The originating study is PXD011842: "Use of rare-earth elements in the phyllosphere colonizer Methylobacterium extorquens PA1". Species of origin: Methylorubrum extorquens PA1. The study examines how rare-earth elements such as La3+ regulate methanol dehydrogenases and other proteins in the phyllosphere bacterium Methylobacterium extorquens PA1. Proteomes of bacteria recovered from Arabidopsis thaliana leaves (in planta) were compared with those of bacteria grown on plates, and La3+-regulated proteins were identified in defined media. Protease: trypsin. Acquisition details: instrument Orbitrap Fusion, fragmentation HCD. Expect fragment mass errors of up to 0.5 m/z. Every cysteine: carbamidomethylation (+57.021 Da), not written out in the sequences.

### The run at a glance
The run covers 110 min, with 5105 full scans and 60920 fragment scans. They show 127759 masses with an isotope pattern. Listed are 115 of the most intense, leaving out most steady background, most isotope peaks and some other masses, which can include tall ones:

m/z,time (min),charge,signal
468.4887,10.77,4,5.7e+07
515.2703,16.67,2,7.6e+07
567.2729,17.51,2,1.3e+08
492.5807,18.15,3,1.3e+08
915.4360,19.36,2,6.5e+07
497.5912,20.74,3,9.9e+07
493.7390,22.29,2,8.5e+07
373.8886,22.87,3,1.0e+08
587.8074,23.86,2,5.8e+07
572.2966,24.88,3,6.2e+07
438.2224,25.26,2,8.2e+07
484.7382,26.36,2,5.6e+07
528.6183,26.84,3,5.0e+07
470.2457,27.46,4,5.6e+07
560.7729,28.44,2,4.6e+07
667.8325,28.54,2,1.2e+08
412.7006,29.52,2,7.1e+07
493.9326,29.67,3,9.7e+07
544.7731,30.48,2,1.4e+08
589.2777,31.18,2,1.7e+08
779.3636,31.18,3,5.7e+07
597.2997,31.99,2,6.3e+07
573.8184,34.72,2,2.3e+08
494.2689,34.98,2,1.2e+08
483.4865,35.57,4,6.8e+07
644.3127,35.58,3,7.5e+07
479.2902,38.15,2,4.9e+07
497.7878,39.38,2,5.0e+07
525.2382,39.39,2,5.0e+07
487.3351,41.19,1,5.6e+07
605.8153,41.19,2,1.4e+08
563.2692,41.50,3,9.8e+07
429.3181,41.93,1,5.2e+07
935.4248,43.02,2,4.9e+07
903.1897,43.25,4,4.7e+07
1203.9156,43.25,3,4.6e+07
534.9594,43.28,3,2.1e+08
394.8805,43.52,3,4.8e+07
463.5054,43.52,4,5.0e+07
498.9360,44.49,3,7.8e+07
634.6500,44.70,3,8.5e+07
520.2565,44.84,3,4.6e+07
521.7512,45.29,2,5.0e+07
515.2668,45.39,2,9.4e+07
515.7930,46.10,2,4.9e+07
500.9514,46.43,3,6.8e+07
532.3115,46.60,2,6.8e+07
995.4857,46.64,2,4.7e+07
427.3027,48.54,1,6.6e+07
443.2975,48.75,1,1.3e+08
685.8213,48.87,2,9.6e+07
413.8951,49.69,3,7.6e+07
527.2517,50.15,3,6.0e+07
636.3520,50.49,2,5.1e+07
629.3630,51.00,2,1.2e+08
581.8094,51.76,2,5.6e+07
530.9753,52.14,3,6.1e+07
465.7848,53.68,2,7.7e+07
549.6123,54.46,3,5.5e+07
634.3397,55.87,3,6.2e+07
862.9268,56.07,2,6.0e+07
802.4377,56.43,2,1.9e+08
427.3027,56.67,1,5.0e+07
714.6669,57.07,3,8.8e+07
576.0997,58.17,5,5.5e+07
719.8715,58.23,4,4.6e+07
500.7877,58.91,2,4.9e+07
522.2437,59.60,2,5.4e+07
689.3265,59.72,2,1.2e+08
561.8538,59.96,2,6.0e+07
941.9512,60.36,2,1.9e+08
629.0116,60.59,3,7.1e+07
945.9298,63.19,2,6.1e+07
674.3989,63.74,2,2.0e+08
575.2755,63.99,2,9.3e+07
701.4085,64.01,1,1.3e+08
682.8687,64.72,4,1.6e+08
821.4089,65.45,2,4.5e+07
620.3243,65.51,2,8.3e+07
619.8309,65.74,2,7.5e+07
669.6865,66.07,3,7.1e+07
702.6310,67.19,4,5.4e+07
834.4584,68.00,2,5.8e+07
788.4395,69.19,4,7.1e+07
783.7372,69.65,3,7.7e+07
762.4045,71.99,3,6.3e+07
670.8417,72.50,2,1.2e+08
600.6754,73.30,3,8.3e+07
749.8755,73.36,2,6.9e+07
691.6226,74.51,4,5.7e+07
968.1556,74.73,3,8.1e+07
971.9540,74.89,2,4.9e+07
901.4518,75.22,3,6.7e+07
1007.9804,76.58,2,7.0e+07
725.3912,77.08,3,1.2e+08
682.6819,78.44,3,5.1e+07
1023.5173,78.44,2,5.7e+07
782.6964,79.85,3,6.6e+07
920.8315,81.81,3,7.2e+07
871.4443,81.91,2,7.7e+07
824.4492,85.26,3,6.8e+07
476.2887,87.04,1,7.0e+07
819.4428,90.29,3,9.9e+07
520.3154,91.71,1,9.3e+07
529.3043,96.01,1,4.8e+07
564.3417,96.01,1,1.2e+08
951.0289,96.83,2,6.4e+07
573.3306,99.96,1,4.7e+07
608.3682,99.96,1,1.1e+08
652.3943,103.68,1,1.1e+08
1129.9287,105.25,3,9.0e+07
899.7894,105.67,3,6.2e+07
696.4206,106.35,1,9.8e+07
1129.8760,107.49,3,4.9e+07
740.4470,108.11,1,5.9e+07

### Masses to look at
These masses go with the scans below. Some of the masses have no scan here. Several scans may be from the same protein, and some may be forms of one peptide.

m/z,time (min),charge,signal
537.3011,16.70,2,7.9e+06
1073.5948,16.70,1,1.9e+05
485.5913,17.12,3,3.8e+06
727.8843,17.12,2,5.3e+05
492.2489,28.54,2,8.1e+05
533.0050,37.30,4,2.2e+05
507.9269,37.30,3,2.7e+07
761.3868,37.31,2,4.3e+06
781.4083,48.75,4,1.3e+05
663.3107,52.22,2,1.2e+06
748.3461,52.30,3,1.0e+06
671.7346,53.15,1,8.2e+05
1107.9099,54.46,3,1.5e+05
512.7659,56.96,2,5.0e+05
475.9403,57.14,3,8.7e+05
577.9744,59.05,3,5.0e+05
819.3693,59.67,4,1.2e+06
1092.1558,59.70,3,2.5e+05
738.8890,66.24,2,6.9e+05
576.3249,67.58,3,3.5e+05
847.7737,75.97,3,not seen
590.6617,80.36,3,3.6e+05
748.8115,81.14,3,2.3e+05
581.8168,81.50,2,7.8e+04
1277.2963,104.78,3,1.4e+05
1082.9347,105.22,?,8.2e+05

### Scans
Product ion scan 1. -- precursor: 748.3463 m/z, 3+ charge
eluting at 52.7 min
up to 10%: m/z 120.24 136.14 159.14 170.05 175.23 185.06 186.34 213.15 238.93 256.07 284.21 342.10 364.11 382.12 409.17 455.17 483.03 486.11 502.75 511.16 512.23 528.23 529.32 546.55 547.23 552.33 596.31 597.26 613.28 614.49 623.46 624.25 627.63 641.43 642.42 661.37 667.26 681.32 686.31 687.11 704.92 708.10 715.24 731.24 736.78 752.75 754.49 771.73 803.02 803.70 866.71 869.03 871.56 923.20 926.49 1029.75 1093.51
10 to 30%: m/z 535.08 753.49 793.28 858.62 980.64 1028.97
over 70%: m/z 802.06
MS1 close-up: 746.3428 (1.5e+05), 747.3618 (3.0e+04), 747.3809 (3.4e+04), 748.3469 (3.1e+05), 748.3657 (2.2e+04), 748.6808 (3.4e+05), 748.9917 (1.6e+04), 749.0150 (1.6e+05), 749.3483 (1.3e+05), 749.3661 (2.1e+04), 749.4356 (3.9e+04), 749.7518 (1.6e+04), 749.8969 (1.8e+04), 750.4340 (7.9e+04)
Assigned peaks: 802.06 y18^2+, 535.08 y18^3+, 980.64 y21^2+, 1028.97 y22^2+, 858.62 y19^2+, 753.49 y17^2+, 793.28 y18-H2O^2+ or y18-NH3^2+, 923.20 y20^2+, 641.43 b5, 704.92 y16^2+, 256.07 a2, 175.23 y1, 642.42 b5 isotope
Best hit: WPDELPPSGGDRFGGGGSAGGNR (0.90)
Protein: Putative transcriptional regulator, cold shock protein (TK0001_2794, A0A1P8QSU0, Methylorubrum extorquens)

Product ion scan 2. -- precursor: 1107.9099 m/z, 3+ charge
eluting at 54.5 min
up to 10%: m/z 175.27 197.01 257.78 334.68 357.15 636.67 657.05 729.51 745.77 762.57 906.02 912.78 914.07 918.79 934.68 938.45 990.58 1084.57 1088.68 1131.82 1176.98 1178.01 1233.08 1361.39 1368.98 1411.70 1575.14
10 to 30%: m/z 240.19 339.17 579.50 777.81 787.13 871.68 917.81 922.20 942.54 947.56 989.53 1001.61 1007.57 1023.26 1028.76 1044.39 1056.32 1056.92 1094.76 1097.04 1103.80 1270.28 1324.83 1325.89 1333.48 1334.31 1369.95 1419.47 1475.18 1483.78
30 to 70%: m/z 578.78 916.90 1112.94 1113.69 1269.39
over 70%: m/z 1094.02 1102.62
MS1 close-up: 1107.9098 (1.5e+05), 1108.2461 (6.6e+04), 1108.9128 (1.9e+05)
Assigned peaks: 1112.94 y22^2+, 578.78 y11^2+ or b11^2+, 1269.39 y25^2+, 989.53 y29^3+, 922.20 y18^2+, 240.19 b2-H2O, 1419.47 y28^2+, 942.54 a9, 339.17 b3-H2O, 1333.48 y26^2+, 871.68 y17^2+, 357.15 b3, 729.51 y14^2+, 1178.01 b23^2+, 1368.98 y27^2+, 1176.98 y23^2+, 175.27 y1, 636.67 y12^2+
Best hit: [Carbamyl]-LTVQTAQGQKGPQVTAVNSVDTSTAEAAPPRR (0.65)
Protein: Putative transcriptional regulator, cold shock protein (TK0001_2794, A0A1P8QSU0, Methylorubrum extorquens), if the peptide is right

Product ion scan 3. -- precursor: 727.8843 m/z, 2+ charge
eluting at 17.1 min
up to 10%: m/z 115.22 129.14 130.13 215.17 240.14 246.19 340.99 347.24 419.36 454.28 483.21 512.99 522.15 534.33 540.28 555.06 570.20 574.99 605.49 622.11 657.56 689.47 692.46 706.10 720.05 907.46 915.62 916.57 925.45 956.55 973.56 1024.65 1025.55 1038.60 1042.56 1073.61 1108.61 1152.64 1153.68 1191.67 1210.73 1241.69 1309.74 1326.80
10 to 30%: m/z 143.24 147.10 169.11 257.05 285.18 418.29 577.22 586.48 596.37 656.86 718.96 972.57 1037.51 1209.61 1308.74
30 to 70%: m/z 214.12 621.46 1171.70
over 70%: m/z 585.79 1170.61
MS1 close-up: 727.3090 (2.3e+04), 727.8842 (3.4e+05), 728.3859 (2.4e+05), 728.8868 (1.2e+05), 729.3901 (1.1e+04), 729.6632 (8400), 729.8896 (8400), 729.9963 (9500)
Assigned peaks: 585.79 y11^2+, 1170.61 y11, 214.12 b3, 1171.70 y11 isotope, 621.46 y12^2+, 718.96 prec-H2O^2+, 147.10 y1, 257.05 a4, 285.18 b4, 656.86 y13^2+, 418.29 y4, 1308.74 b14, 143.24 b2, 1037.51 b11, 1209.61 b13, 972.57 y9, 605.49 b13^2+, 130.13 y1-NH3, 1309.74 b14 isotope, 246.19 y2, 129.14 y1-H2O, 915.62 y8, 1153.68 y11-NH3, 1073.61 y10, 1210.73 b13 isotope, 692.46 y14^2+, 419.36 y4 isotope, 347.24 y3, 1108.61 b12, 1152.64 y11-H2O, 1038.60 b11 isotope, 1241.69 y12, 483.21 b6, 916.57 y8 isotope, 115.22 a2, 1191.67 b13-H2O, 689.47 y6, 973.56 y9 isotope, 540.28 b7
Best hit: AAAAPTGPERDATVK (0.99)
Protein: Putative transcriptional regulator, cold shock protein (TK0001_2794, A0A1P8QSU0, Methylorubrum extorquens)

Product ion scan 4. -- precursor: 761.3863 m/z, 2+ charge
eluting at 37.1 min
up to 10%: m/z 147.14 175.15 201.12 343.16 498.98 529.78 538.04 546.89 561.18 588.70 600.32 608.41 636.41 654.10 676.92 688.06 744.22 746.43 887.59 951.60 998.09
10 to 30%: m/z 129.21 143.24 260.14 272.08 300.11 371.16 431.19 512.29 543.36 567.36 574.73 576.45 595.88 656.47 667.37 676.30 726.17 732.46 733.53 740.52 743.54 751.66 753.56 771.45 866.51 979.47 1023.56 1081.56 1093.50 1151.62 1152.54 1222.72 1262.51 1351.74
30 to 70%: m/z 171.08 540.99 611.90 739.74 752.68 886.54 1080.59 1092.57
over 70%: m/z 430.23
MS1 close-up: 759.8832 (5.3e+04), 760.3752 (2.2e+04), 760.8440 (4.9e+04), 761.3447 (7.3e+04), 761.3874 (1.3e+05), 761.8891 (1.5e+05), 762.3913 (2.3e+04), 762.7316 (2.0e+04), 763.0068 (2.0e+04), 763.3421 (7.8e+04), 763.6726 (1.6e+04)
Assigned peaks: 430.23 y4, 1080.59 y10, 611.90 y12^2+, 752.68 prec-H2O^2+, 1092.57 b11, 886.54 y8, 540.99 y10^2+, 171.08 b2, 1151.62 y11, 676.30 y13^2+, 656.47 y6, 1023.56 y9, 512.29 y9^2+, 143.24 a2, 576.45 y11^2+, 371.16 b4, 979.47 b10, 667.37 y13-H2O^2+, 543.36 y5, 300.11 b3, 771.45 y7, 272.08 a3, 567.36 y11-H2O^2+, 1081.56 y10 isotope, 431.19 y4 isotope, 1222.72 y12, 866.51 b9, 726.17 y14^2+, 1093.50 b11 isotope, 1152.54 y11 isotope, 1351.74 y13, 636.41 b7, 175.15 y1, 887.59 y8 isotope, 343.16 a4, 951.60 a10, 546.89 b11^2+
Best hit: AVEAAGHDDLLPGTR (0.99)
Protein: Putative transcriptional regulator, cold shock protein (TK0001_2794, A0A1P8QSU0, Methylorubrum extorquens)

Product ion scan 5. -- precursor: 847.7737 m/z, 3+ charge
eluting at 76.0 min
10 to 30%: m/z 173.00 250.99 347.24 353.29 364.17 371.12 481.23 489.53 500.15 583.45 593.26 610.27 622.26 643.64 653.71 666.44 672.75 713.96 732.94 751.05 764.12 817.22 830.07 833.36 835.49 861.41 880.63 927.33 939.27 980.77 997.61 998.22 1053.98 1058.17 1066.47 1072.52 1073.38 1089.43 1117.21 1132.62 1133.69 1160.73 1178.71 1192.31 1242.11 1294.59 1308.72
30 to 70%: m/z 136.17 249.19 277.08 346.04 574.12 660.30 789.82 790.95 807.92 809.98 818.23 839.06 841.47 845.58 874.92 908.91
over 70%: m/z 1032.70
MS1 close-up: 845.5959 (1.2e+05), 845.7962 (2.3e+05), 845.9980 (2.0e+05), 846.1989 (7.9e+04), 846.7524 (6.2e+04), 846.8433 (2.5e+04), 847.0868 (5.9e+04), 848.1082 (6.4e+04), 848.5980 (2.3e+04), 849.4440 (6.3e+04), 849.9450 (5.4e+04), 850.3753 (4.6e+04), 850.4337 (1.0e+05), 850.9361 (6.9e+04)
Assigned peaks: no ion series assigned
Best hit: no confident match

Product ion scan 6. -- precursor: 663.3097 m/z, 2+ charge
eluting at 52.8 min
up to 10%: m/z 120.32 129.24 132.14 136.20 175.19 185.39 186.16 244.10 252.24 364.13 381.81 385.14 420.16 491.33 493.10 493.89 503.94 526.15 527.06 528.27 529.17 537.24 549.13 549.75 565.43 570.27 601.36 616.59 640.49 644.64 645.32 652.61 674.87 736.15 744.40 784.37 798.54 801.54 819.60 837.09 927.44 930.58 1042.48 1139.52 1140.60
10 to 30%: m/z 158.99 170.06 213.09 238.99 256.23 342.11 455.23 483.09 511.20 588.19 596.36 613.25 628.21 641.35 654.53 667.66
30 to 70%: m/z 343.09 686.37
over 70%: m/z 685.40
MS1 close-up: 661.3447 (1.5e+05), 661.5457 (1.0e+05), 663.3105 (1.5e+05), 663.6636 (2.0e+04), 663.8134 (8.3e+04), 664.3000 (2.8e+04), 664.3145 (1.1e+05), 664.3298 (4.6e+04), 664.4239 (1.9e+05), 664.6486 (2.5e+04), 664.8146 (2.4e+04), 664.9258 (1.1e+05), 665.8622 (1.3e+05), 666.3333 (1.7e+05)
Against scan 1, this peptide measures about 917.41 Da lighter. Shared peaks include scan 1's b5 and y1. Moved by the same mass, divided by the ion's charge: that scan's y18^2+ to 343.09 (y7^2+ here).
Assigned peaks: 685.40 y7, 686.37 y7 isotope, 343.09 y7^2+, 654.53 prec-H2O^2+, 455.23 y9-H2O^2+, 641.35 b5, 511.20 b4-NH3, 588.19 y6, 613.25 a5, 256.23 a2, 1042.48 y10, 528.27 b4, 491.33 y5, 175.19 y1, 1139.52 y11, 927.44 y9, 1140.60 y11 isotope, 798.54 y8
Best hit: WPDELPPSGGDR (0.99)
Protein: Putative transcriptional regulator, cold shock protein (TK0001_2794, A0A1P8QSU0, Methylorubrum extorquens)

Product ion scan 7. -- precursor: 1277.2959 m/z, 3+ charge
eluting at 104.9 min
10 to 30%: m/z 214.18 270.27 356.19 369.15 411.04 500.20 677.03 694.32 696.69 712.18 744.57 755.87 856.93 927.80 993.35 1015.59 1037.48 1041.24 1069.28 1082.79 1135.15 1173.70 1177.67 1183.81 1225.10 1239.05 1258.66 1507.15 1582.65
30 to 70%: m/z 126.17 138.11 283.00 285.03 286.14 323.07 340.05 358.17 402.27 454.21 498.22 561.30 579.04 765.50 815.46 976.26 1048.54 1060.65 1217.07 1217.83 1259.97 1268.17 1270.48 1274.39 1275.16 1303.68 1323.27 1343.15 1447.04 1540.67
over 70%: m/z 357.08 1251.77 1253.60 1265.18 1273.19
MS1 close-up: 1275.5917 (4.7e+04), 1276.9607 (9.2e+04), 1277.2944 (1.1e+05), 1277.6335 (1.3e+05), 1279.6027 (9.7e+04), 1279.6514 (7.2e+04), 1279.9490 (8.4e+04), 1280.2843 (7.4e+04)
Assigned peaks: no ion series assigned
Best hit: no confident match

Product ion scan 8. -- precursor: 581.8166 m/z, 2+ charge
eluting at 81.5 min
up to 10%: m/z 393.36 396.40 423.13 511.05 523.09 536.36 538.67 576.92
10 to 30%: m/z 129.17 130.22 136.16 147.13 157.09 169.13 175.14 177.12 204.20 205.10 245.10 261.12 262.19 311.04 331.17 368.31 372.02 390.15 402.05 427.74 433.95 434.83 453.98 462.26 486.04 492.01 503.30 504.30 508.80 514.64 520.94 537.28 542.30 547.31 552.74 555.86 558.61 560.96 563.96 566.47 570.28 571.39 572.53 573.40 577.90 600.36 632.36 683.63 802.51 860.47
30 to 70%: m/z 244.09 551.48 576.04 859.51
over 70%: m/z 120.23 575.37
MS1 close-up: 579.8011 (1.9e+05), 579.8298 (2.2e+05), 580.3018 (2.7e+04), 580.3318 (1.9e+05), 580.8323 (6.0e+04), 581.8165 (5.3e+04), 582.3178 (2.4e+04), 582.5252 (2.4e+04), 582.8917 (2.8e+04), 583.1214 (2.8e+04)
Assigned peaks: 120.23 imm. F, 859.51 y8, 157.09 b2, 129.17 a2 or y1-H2O, 632.36 y5, 390.15 y3, 147.13 y1, 802.51 y7, 503.30 y4, 204.20 y2, 860.47 y8 isotope
Best hit: VGFGGLELWGK (0.99)
Protein: Uncharacterized protein (KEC54_23950, A0AAX3WFV1, Methylorubrum extorquens)

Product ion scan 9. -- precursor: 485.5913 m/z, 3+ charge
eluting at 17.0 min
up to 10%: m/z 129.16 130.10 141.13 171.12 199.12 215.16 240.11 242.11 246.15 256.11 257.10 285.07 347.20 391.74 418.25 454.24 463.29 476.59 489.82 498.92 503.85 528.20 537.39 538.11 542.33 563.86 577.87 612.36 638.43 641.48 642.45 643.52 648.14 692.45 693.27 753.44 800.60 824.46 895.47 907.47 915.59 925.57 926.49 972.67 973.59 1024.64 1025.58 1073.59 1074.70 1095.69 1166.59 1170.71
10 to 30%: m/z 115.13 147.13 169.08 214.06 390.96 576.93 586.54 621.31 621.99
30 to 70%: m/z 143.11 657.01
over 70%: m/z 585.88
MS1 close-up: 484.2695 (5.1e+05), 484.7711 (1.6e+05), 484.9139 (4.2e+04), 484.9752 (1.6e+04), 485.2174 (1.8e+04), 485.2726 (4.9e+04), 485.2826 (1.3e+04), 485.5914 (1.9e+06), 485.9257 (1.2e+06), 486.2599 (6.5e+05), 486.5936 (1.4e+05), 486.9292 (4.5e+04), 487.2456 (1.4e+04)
Same neutral mass as scan 3, in a different charge state and at about the same time. Shared peaks include scan 3's y8, y9, y10, y11, y11^2+, y12^2+, y13^2+ and y14^2+.
Assigned peaks: 585.88 y11^2+, 657.01 y13^2+, 143.11 b2, 214.06 b3, 115.13 a2, 390.96 y11^3+, 576.93 y11-H2O^2+, 621.31 y12^2+, 147.13 y1, 537.39 y10^2+, 418.25 y4, 130.10 y1-NH3, 129.16 y1-H2O, 1073.59 y10, 972.67 y9, 692.45 y14^2+, 246.15 y2, 285.07 b4, 915.59 y8, 973.59 y9 isotope, 1170.71 y11, 1074.70 y10 isotope, 347.20 y3
Best hit: AAAAPTGPERDATVK (0.99)
Protein: Putative transcriptional regulator, cold shock protein (TK0001_2794, A0A1P8QSU0, Methylorubrum extorquens)

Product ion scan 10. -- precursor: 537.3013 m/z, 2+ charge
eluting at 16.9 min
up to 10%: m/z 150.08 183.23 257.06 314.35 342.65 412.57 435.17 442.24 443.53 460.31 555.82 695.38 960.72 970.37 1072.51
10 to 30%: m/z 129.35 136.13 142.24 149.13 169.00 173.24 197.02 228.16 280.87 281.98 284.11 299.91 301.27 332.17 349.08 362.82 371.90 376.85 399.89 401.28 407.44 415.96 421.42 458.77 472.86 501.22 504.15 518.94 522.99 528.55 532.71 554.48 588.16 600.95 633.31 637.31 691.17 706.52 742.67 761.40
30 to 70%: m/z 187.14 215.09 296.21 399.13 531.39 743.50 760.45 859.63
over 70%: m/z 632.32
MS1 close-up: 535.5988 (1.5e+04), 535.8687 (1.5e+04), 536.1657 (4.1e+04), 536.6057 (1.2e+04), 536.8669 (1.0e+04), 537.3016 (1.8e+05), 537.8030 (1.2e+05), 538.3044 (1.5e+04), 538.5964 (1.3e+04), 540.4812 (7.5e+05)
Assigned peaks: 632.32 y6, 531.39 y5, 859.63 y8, 187.14 a2, 760.45 y7, 215.09 b2, 296.21 b3-H2O, 528.55 prec-H2O^2+, 332.17 y3, 761.40 y7 isotope, 633.31 y6 isotope, 197.02 b2-H2O, 960.72 y9, 314.35 b3, 460.31 y4, 442.24 b4
Best hit: LTVQTAQGQK (0.99)
Protein: Putative transcriptional regulator, cold shock protein (TK0001_2794, A0A1P8QSU0, Methylorubrum extorquens)

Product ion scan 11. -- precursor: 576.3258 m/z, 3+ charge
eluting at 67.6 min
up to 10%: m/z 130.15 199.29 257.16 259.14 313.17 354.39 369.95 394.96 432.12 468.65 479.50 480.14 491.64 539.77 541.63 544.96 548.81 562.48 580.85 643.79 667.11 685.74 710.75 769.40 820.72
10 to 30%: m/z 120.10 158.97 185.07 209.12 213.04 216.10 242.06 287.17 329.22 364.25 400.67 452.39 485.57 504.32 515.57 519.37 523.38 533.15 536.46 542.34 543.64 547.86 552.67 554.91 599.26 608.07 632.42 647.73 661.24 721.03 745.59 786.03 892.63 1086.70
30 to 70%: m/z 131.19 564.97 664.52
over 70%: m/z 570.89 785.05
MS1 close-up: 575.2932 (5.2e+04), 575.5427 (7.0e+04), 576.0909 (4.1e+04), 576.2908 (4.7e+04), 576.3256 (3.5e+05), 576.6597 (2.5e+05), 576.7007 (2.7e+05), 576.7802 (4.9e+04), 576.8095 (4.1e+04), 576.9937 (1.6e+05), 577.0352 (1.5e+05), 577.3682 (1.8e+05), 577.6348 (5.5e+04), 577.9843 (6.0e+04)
Assigned peaks: 785.05 y15^2+, 131.19 a2, 664.52 y12^2+, 1086.70 y10, 632.42 y6, 216.10 b3, 745.59 y7, 608.07 y11^2+, 892.63 y8, 519.37 y5, 515.57 y9^2+, 120.10 imm. F, 287.17 b4, 820.72 y16^2+, 491.64 b10^2+
Best hit: SAGALLQGHFILSSGLR (0.99)
Protein: Orotate phosphoribosyltransferase (pyrE, A9VYY9, Methylorubrum extorquens)

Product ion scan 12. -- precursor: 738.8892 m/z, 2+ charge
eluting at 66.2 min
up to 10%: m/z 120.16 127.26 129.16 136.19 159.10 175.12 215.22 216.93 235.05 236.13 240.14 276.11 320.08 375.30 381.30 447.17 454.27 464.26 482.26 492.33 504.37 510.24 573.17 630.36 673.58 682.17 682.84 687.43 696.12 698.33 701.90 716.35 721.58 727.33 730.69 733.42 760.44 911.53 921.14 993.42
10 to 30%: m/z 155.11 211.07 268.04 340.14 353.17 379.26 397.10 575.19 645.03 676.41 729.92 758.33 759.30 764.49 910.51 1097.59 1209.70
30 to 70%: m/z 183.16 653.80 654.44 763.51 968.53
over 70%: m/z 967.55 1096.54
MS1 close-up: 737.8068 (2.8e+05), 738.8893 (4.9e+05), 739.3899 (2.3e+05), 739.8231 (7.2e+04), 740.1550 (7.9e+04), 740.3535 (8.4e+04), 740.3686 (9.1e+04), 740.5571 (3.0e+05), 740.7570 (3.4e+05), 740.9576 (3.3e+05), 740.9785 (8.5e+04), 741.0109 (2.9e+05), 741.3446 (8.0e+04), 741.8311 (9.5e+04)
Assigned peaks: 967.55 y9, 1096.54 y10, 763.51 y7, 653.80 y12^2+, 968.53 y9 isotope, 910.51 y8, 268.04 b3, 729.92 prec-H2O^2+, 1097.59 y10 isotope, 676.41 y6, 1209.70 y11, 764.49 y7 isotope, 575.19 y5, 645.03 y12-H2O^2+, 492.33 b5-H2O, 482.26 a5, 120.16 imm. F, 276.11 y2, 381.30 b4, 175.12 y1, 375.30 y3, 240.14 a3, 504.37 y4, 911.53 y8 isotope, 510.24 b5
Best hit: IGPLEGFSTAEVTR (0.99)
Protein: Secondary thiamine-phosphate synthase enzyme YjbQ (KEC54_17860, A0AAX3WBN5, Methylorubrum extorquens)

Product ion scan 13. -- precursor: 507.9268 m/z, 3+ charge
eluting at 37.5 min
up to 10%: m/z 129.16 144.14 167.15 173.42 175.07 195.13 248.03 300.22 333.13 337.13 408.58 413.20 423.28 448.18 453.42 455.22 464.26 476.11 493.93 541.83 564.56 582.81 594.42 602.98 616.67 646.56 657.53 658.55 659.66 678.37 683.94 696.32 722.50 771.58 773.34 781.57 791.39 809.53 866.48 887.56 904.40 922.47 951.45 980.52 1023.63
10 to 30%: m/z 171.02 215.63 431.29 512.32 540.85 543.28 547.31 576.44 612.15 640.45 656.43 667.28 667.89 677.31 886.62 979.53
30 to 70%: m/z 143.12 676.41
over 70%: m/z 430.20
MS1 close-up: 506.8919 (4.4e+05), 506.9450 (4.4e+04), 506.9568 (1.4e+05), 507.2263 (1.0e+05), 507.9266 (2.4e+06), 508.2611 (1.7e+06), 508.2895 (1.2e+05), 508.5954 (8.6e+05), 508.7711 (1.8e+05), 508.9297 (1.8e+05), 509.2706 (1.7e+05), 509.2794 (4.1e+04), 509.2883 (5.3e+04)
The same neutral mass as scan 4, at another charge and at about the same time. The peaks in common include scan 4's y7, y8, y9, y9^2+, y10^2+, y11^2+, y12^2+ and y13^2+.
Assigned peaks: 430.20 y4, 143.12 a2, 676.41 y13^2+, 171.02 b2, 886.62 y8, 612.15 y12^2+, 576.44 y11^2+, 215.63 y4^2+, 540.85 y10^2+, 512.32 y9^2+, 431.29 y4 isotope, 979.53 b10, 656.43 y6, 543.28 y5, 866.48 b9, 333.13 y3, 771.58 y7, 887.56 y8 isotope, 980.52 b10 isotope, 175.07 y1, 413.20 y4-NH3, 657.53 y6 isotope, 300.22 b3, 1023.63 y9
Best hit: AVEAAGHDDLLPGTR (0.99)
Protein: Putative transcriptional regulator, cold shock protein (TK0001_2794, A0A1P8QSU0, Methylorubrum extorquens)

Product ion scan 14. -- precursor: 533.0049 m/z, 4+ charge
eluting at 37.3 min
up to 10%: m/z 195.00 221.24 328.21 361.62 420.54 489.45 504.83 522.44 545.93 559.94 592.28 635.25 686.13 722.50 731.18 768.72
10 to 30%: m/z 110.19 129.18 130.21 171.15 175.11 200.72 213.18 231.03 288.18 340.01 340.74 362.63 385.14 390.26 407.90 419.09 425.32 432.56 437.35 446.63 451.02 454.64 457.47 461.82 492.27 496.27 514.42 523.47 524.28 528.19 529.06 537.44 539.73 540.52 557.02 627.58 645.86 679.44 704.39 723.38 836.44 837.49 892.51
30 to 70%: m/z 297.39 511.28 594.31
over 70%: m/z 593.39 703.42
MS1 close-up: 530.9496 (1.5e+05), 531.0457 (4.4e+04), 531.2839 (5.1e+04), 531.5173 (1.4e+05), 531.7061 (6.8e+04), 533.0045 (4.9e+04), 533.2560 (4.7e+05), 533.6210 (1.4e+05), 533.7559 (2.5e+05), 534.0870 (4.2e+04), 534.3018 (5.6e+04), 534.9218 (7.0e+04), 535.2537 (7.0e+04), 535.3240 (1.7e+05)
Assigned peaks: 593.39 y5, 703.42 b13^2+, 594.31 y5 isotope, 297.39 y5^2+, 511.28 b9^2+, 496.27 y4, 645.86 b12^2+ or y17^3+, 539.73 b10^2+, 288.18 y2, 390.26 b7^2+, 425.32 y3, 175.11 y1, 213.18 y3^2+, 892.51 b8, 361.62 b6^2+, 768.72 b14^2+, 195.00 b2
Best hit: HGQYVHGIEGPDDMPAHIR (0.99)
Protein: a variant or close relative of Secondary thiamine-phosphate synthase enzyme YjbQ (KEC54_17860, A0AAX3WBN5, Methylorubrum extorquens)

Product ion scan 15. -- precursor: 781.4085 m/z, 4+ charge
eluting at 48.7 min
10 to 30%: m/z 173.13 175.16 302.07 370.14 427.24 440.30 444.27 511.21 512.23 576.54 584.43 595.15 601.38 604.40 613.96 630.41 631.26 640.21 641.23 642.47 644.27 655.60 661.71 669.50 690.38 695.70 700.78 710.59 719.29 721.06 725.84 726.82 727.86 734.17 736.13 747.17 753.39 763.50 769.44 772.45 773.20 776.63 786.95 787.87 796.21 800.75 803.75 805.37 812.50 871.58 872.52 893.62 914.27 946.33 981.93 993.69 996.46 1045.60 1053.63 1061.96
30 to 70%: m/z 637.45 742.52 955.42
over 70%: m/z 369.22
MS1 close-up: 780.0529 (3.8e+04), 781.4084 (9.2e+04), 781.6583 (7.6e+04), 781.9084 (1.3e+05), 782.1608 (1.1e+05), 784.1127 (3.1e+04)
Assigned peaks: 369.22 y3, 742.52 b7, 955.42 b19^2+, 511.21 y5, 640.21 y6, 440.30 y4, 1061.96 b21^2+, 769.44 b15^2+, 175.16 y1, 370.14 y3 isotope, 812.50 y8, 669.50 b13^2+, 893.62 y18^2+
Best hit: LTVQTAQGQKGPQVTAVNSVDTSTAEAAPPR (0.90)
Protein: Putative transcriptional regulator, cold shock protein (TK0001_2794, A0A1P8QSU0, Methylorubrum extorquens)

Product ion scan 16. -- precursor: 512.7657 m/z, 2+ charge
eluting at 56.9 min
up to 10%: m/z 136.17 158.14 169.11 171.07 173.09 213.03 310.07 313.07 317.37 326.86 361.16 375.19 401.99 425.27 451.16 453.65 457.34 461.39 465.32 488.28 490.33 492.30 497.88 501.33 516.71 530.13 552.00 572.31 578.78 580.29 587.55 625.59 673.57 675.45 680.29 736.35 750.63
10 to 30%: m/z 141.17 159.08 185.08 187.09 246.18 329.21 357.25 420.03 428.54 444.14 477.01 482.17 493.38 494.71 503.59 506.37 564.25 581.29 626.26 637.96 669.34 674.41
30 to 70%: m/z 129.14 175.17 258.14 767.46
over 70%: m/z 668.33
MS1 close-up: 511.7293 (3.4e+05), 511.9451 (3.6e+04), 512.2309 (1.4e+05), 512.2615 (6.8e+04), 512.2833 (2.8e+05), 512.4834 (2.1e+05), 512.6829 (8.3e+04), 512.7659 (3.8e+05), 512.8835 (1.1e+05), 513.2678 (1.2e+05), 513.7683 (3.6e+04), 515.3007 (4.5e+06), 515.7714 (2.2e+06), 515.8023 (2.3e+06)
Assigned peaks: 668.33 y5, 258.14 b3, 175.17 y1, 767.46 y6, 482.17 y3, 581.29 y4, 669.34 y5 isotope, 564.25 y4-NH3, 444.14 b5, 357.25 b4, 329.21 a4, 158.14 y1-NH3
Best hit: SGLVSVFCR (0.99)
Protein: Secondary thiamine-phosphate synthase enzyme YjbQ (KEC54_17860, A0AAX3WBN5, Methylorubrum extorquens)

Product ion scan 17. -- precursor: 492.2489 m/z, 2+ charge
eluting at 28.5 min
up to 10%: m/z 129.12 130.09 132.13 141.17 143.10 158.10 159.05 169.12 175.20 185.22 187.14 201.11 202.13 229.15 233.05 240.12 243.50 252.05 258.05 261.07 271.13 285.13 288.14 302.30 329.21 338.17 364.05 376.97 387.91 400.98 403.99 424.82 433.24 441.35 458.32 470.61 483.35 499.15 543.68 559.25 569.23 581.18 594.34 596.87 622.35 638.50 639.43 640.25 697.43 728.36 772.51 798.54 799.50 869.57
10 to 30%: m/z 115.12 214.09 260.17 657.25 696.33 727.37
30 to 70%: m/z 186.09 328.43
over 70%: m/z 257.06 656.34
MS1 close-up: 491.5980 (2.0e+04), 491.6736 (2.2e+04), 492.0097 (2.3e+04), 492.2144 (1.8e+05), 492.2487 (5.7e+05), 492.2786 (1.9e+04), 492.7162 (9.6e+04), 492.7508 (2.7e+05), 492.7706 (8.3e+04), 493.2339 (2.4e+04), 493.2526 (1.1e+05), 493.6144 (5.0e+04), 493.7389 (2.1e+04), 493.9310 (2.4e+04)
Assigned peaks: 656.34 y6, 257.06 b3, 186.09 b2, 328.43 b4, 657.25 y6 isotope, 727.37 y7, 115.12 b1, 728.36 y7 isotope, 175.20 y1, 798.54 y8, 458.32 y4, 639.43 y6-NH3, 559.25 y5, 799.50 y8 isotope, 869.57 y9, 229.15 a3, 640.25 y6-NH3 isotope, 441.35 y4-NH3
Best hit: [Carbamyl]-AAAAPTGPER (0.90)
Protein: Putative transcriptional regulator, cold shock protein (TK0001_2794, A0A1P8QSU0, Methylorubrum extorquens)

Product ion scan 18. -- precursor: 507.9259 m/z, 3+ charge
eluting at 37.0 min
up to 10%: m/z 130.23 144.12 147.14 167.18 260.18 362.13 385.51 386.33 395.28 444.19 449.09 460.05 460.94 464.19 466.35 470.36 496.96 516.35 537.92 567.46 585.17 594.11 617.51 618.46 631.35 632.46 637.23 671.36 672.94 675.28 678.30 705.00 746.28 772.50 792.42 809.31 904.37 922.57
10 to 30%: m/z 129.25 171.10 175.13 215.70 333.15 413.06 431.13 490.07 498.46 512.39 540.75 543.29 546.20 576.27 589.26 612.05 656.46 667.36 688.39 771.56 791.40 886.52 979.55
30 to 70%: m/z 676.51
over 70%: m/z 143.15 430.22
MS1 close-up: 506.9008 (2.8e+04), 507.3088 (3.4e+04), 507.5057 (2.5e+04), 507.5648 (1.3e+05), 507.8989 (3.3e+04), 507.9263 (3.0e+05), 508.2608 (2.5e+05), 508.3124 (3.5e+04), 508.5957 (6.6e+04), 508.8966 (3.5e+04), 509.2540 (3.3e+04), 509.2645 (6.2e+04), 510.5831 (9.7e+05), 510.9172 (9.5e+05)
The same neutral mass as scan 4, at another charge and at about the same time. The peaks in common include that scan's y6, y7, y8, y9^2+, y10^2+, y11^2+, y12^2+ and y13^2+.
Assigned peaks: 430.22 y4, 143.15 a2, 676.51 y13^2+, 667.36 y13-H2O^2+, 512.39 y9^2+, 612.05 y12^2+, 171.10 b2, 656.46 y6, 576.27 y11^2+, 215.70 y4^2+, 886.52 y8, 979.55 b10, 431.13 y4 isotope, 540.75 y10^2+, 333.15 y3, 771.56 y7, 175.13 y1, 543.29 y5, 567.46 y11-H2O^2+, 386.33 y7^2+, 772.50 y7 isotope, 537.92 b11-H2O^2+, 167.18 y3^2+
Best hit: AVEAAGHDDLLPGTR (0.99)
Protein: Putative transcriptional regulator, cold shock protein (TK0001_2794, A0A1P8QSU0, Methylorubrum extorquens)

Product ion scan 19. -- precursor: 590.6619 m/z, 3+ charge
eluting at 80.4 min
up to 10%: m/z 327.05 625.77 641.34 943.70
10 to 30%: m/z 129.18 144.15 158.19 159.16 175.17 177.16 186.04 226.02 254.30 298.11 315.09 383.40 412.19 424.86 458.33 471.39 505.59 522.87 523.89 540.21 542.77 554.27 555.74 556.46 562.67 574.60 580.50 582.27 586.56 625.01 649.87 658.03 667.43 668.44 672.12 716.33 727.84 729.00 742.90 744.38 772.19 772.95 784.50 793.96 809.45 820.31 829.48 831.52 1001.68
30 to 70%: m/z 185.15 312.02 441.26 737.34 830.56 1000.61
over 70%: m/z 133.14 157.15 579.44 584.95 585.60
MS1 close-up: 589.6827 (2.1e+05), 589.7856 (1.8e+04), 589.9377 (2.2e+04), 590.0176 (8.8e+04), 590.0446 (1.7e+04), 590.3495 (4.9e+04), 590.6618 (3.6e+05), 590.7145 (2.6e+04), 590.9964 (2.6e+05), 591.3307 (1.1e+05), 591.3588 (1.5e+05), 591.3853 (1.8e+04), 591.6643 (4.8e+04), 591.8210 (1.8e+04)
Assigned peaks: 584.95 prec-H2O^3+, 157.15 a2 or y1-H2O, 185.15 b2, 1000.61 y8, 830.56 y6, 737.34 y12^2+, 312.02 y2, 441.26 y3, 1001.68 y8 isotope, 658.03 y10^2+, 175.17 y1, 667.43 y5, 831.52 y6 isotope, 809.45 b8-H2O, 554.27 y4, 159.16 imm. W, 668.44 y5 isotope, 943.70 y7
Best hit: LALGTWQGIYLIEHR (0.99)
Protein: Secondary thiamine-phosphate synthase enzyme YjbQ (KEC54_17860, A0AAX3WBN5, Methylorubrum extorquens)

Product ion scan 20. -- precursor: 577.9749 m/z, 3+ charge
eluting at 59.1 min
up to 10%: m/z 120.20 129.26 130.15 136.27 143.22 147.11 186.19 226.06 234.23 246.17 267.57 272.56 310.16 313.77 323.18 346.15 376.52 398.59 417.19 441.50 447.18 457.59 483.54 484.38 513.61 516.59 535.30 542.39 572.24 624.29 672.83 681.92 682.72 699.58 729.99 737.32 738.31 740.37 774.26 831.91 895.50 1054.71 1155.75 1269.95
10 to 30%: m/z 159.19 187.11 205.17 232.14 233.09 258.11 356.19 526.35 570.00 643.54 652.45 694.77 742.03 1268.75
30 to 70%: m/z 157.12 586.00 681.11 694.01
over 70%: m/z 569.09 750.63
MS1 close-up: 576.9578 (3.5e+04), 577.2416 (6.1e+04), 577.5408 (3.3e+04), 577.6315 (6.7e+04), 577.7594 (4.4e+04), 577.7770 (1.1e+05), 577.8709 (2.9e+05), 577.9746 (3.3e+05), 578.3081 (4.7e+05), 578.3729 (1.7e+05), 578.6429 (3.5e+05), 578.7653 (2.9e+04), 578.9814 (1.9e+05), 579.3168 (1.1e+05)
Assigned peaks: 750.63 y14^2+, 694.01 y13^2+, 586.00 y11^2+, 157.12 y1-H2O, 205.17 a2, 233.09 b2, 232.14 y2, 643.54 y12^2+, 1268.75 y12-NH3, 513.61 y9^2+, 542.39 y10^2+, 447.18 b4, 346.15 b3, 699.58 y6, 895.50 y8-H2O
Best hit: TMLTDSGLTIPVRDGR (0.99)
Protein: a variant or close relative of Secondary thiamine-phosphate synthase enzyme YjbQ (KEC54_17860, A0AAX3WBN5, Methylorubrum extorquens)

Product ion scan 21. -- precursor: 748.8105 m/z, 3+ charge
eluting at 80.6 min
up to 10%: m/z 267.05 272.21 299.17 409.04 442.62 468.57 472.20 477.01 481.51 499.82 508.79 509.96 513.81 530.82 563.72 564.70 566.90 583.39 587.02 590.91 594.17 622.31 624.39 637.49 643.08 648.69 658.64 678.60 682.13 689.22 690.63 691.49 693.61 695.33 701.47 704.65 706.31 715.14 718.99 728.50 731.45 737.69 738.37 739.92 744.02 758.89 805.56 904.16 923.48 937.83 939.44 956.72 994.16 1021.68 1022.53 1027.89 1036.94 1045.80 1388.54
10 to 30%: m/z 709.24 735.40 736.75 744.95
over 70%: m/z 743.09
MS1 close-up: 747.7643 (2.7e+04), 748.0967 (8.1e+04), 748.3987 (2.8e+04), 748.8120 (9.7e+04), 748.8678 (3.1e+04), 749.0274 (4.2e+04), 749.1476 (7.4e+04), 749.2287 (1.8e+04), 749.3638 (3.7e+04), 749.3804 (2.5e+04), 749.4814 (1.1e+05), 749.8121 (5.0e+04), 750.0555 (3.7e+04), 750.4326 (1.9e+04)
Assigned peaks: no ion series assigned
Best hit: not identified

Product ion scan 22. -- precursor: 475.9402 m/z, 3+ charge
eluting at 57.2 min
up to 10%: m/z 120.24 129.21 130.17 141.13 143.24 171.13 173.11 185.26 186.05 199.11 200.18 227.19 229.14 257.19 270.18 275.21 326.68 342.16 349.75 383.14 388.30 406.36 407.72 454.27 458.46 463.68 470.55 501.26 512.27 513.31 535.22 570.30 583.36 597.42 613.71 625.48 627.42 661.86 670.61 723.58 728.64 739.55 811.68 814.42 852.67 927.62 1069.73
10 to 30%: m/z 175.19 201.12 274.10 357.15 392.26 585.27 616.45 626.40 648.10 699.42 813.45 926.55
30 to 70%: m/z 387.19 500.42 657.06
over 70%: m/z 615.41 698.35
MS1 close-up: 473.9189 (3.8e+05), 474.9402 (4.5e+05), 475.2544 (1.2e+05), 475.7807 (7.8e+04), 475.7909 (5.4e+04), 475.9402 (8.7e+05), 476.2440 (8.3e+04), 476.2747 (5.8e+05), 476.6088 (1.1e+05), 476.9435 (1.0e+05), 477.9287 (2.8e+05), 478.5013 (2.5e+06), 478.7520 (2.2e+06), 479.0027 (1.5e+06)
Assigned peaks: 698.35 b6, 615.41 y5, 657.06 y11^2+, 500.42 y4, 387.19 y3, 926.55 b8, 175.19 y1, 274.10 y2, 699.42 b6 isotope, 201.12 b2, 616.45 y5 isotope, 648.10 y11-H2O^2+, 626.40 b11^2+, 357.15 b3, 349.75 b6^2+, 257.19 y2-NH3, 388.30 y3 isotope, 613.71 y10^2+, 927.62 b8 isotope, 501.26 y4 isotope, 463.68 b8^2+, 728.64 y6, 406.36 b7^2+, 173.11 a2, 1069.73 y9, 583.36 b5, 535.22 y9^2+, 454.27 b4, 597.42 y5-H2O
Best hit: LSRPEDIDLLVR (0.99)
Protein: Palmitoyl-protein thioesterase ABHD10, mitochondrial (BK022_09840, A0A1S1P821, Methylorubrum extorquens)

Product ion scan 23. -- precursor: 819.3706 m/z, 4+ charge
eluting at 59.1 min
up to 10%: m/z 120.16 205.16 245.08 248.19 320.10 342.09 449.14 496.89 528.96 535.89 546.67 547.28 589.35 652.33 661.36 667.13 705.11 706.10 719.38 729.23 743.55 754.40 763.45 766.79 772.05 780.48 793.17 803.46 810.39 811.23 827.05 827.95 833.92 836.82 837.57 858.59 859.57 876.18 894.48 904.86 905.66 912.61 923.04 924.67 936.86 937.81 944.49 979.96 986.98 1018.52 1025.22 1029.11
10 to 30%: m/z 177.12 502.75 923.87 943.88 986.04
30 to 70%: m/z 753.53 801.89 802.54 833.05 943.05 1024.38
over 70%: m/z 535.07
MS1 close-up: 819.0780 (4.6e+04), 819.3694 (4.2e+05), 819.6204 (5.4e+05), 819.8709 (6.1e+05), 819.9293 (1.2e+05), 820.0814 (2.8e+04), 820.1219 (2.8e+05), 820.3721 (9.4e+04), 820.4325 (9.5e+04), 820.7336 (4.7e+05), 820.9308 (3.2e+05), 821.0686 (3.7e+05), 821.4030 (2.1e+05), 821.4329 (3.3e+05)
Against scan 1, this peptide measures about 1031.44 Da heavier. The peaks in common include scan 1's y17^2+, y18^2+, y18^3+, y19^2+, y20^2+ and y22^2+.
Assigned peaks: 535.07 y18^3+, 943.05 y29^3+, 833.05 y25^3+, 753.53 y17^2+, 1024.38 y31^3+, 801.89 y18^2+, 923.87 y28^3+, 986.04 y30^3+, 177.12 a2, 502.75 y17^3+, 904.86 y27^3+, 320.10 b3, 120.16 imm. F, 205.16 b2, 858.59 y19^2+, 1029.11 y22^2+, 923.04 y20^2+, 449.14 b4
Best hit: GFDEGGSEPRWPDELPPSGGDRFGGGGSAGGNR (0.99)
Protein: Putative transcriptional regulator, cold shock protein (TK0001_2794, A0A1P8QSU0, Methylorubrum extorquens)

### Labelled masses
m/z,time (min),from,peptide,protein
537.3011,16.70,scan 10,LTVQTAQGQK,"Putative transcriptional regulator, cold shock protein (A0A1P8QSU0)"
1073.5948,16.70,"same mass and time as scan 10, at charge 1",LTVQTAQGQK,"Putative transcriptional regulator, cold shock protein (A0A1P8QSU0)"
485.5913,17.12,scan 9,AAAAPTGPERDATVK,"Putative transcriptional regulator, cold shock protein (A0A1P8QSU0)"
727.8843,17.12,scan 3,AAAAPTGPERDATVK,"Putative transcriptional regulator, cold shock protein (A0A1P8QSU0)"
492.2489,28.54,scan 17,[Carbamyl]-AAAAPTGPER,"Putative transcriptional regulator, cold shock protein (A0A1P8QSU0)"
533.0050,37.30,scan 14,HGQYVHGIEGPDDMPAHIR,a variant or close relative of Secondary thiamine-phosphate synthase enzyme YjbQ (A0AAX3WBN5)
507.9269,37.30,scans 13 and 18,AVEAAGHDDLLPGTR,"Putative transcriptional regulator, cold shock protein (A0A1P8QSU0)"
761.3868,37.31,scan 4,AVEAAGHDDLLPGTR,"Putative transcriptional regulator, cold shock protein (A0A1P8QSU0)"
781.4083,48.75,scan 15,LTVQTAQGQKGPQVTAVNSVDTSTAEAAPPR,"Putative transcriptional regulator, cold shock protein (A0A1P8QSU0)"
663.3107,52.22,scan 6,WPDELPPSGGDR,"Putative transcriptional regulator, cold shock protein (A0A1P8QSU0)"
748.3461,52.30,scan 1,WPDELPPSGGDRFGGGGSAGGNR,"Putative transcriptional regulator, cold shock protein (A0A1P8QSU0)"
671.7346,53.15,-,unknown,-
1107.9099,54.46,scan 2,[Carbamyl]-LTVQTAQGQKGPQVTAVNSVDTSTAEAAPPRR (uncertain),"Putative transcriptional regulator, cold shock protein (A0A1P8QSU0), if the peptide is right"
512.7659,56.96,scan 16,SGLVSVFCR,Secondary thiamine-phosphate synthase enzyme YjbQ (A0AAX3WBN5)
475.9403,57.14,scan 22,LSRPEDIDLLVR,"Palmitoyl-protein thioesterase ABHD10, mitochondrial (A0A1S1P821)"
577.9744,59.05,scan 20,TMLTDSGLTIPVRDGR,a variant or close relative of Secondary thiamine-phosphate synthase enzyme YjbQ (A0AAX3WBN5)
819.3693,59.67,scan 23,GFDEGGSEPRWPDELPPSGGDRFGGGGSAGGNR,"Putative transcriptional regulator, cold shock protein (A0A1P8QSU0)"
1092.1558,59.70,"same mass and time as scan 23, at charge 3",GFDEGGSEPRWPDELPPSGGDRFGGGGSAGGNR,"Putative transcriptional regulator, cold shock protein (A0A1P8QSU0)"
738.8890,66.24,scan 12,IGPLEGFSTAEVTR,Secondary thiamine-phosphate synthase enzyme YjbQ (A0AAX3WBN5)
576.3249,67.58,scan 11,SAGALLQGHFILSSGLR,pyrE
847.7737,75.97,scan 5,unknown,-
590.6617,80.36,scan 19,LALGTWQGIYLIEHR,Secondary thiamine-phosphate synthase enzyme YjbQ (A0AAX3WBN5)
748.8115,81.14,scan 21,unknown,-
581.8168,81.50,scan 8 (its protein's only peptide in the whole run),VGFGGLELWGK,Uncharacterized protein (A0AAX3WFV1) (rests on one peptide)
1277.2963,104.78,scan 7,unknown,-
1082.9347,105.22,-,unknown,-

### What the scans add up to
- Scans 1, 3, 4, 6, 9, 10, 13, 15, 17, 18 and 23: 8 peptides of Putative transcriptional regulator, cold shock protein (TK0001_2794, A0A1P8QSU0, Methylorubrum extorquens). These scans cover residues 14-46, 69-83 and 109-154 of its 279 residues. Scan 2 may belong here too.
- Scans 12, 14, 16, 19 and 20: 5 peptides of Secondary thiamine-phosphate synthase enzyme YjbQ (KEC54_17860, A0AAX3WBN5, Methylorubrum extorquens) or of its close relatives.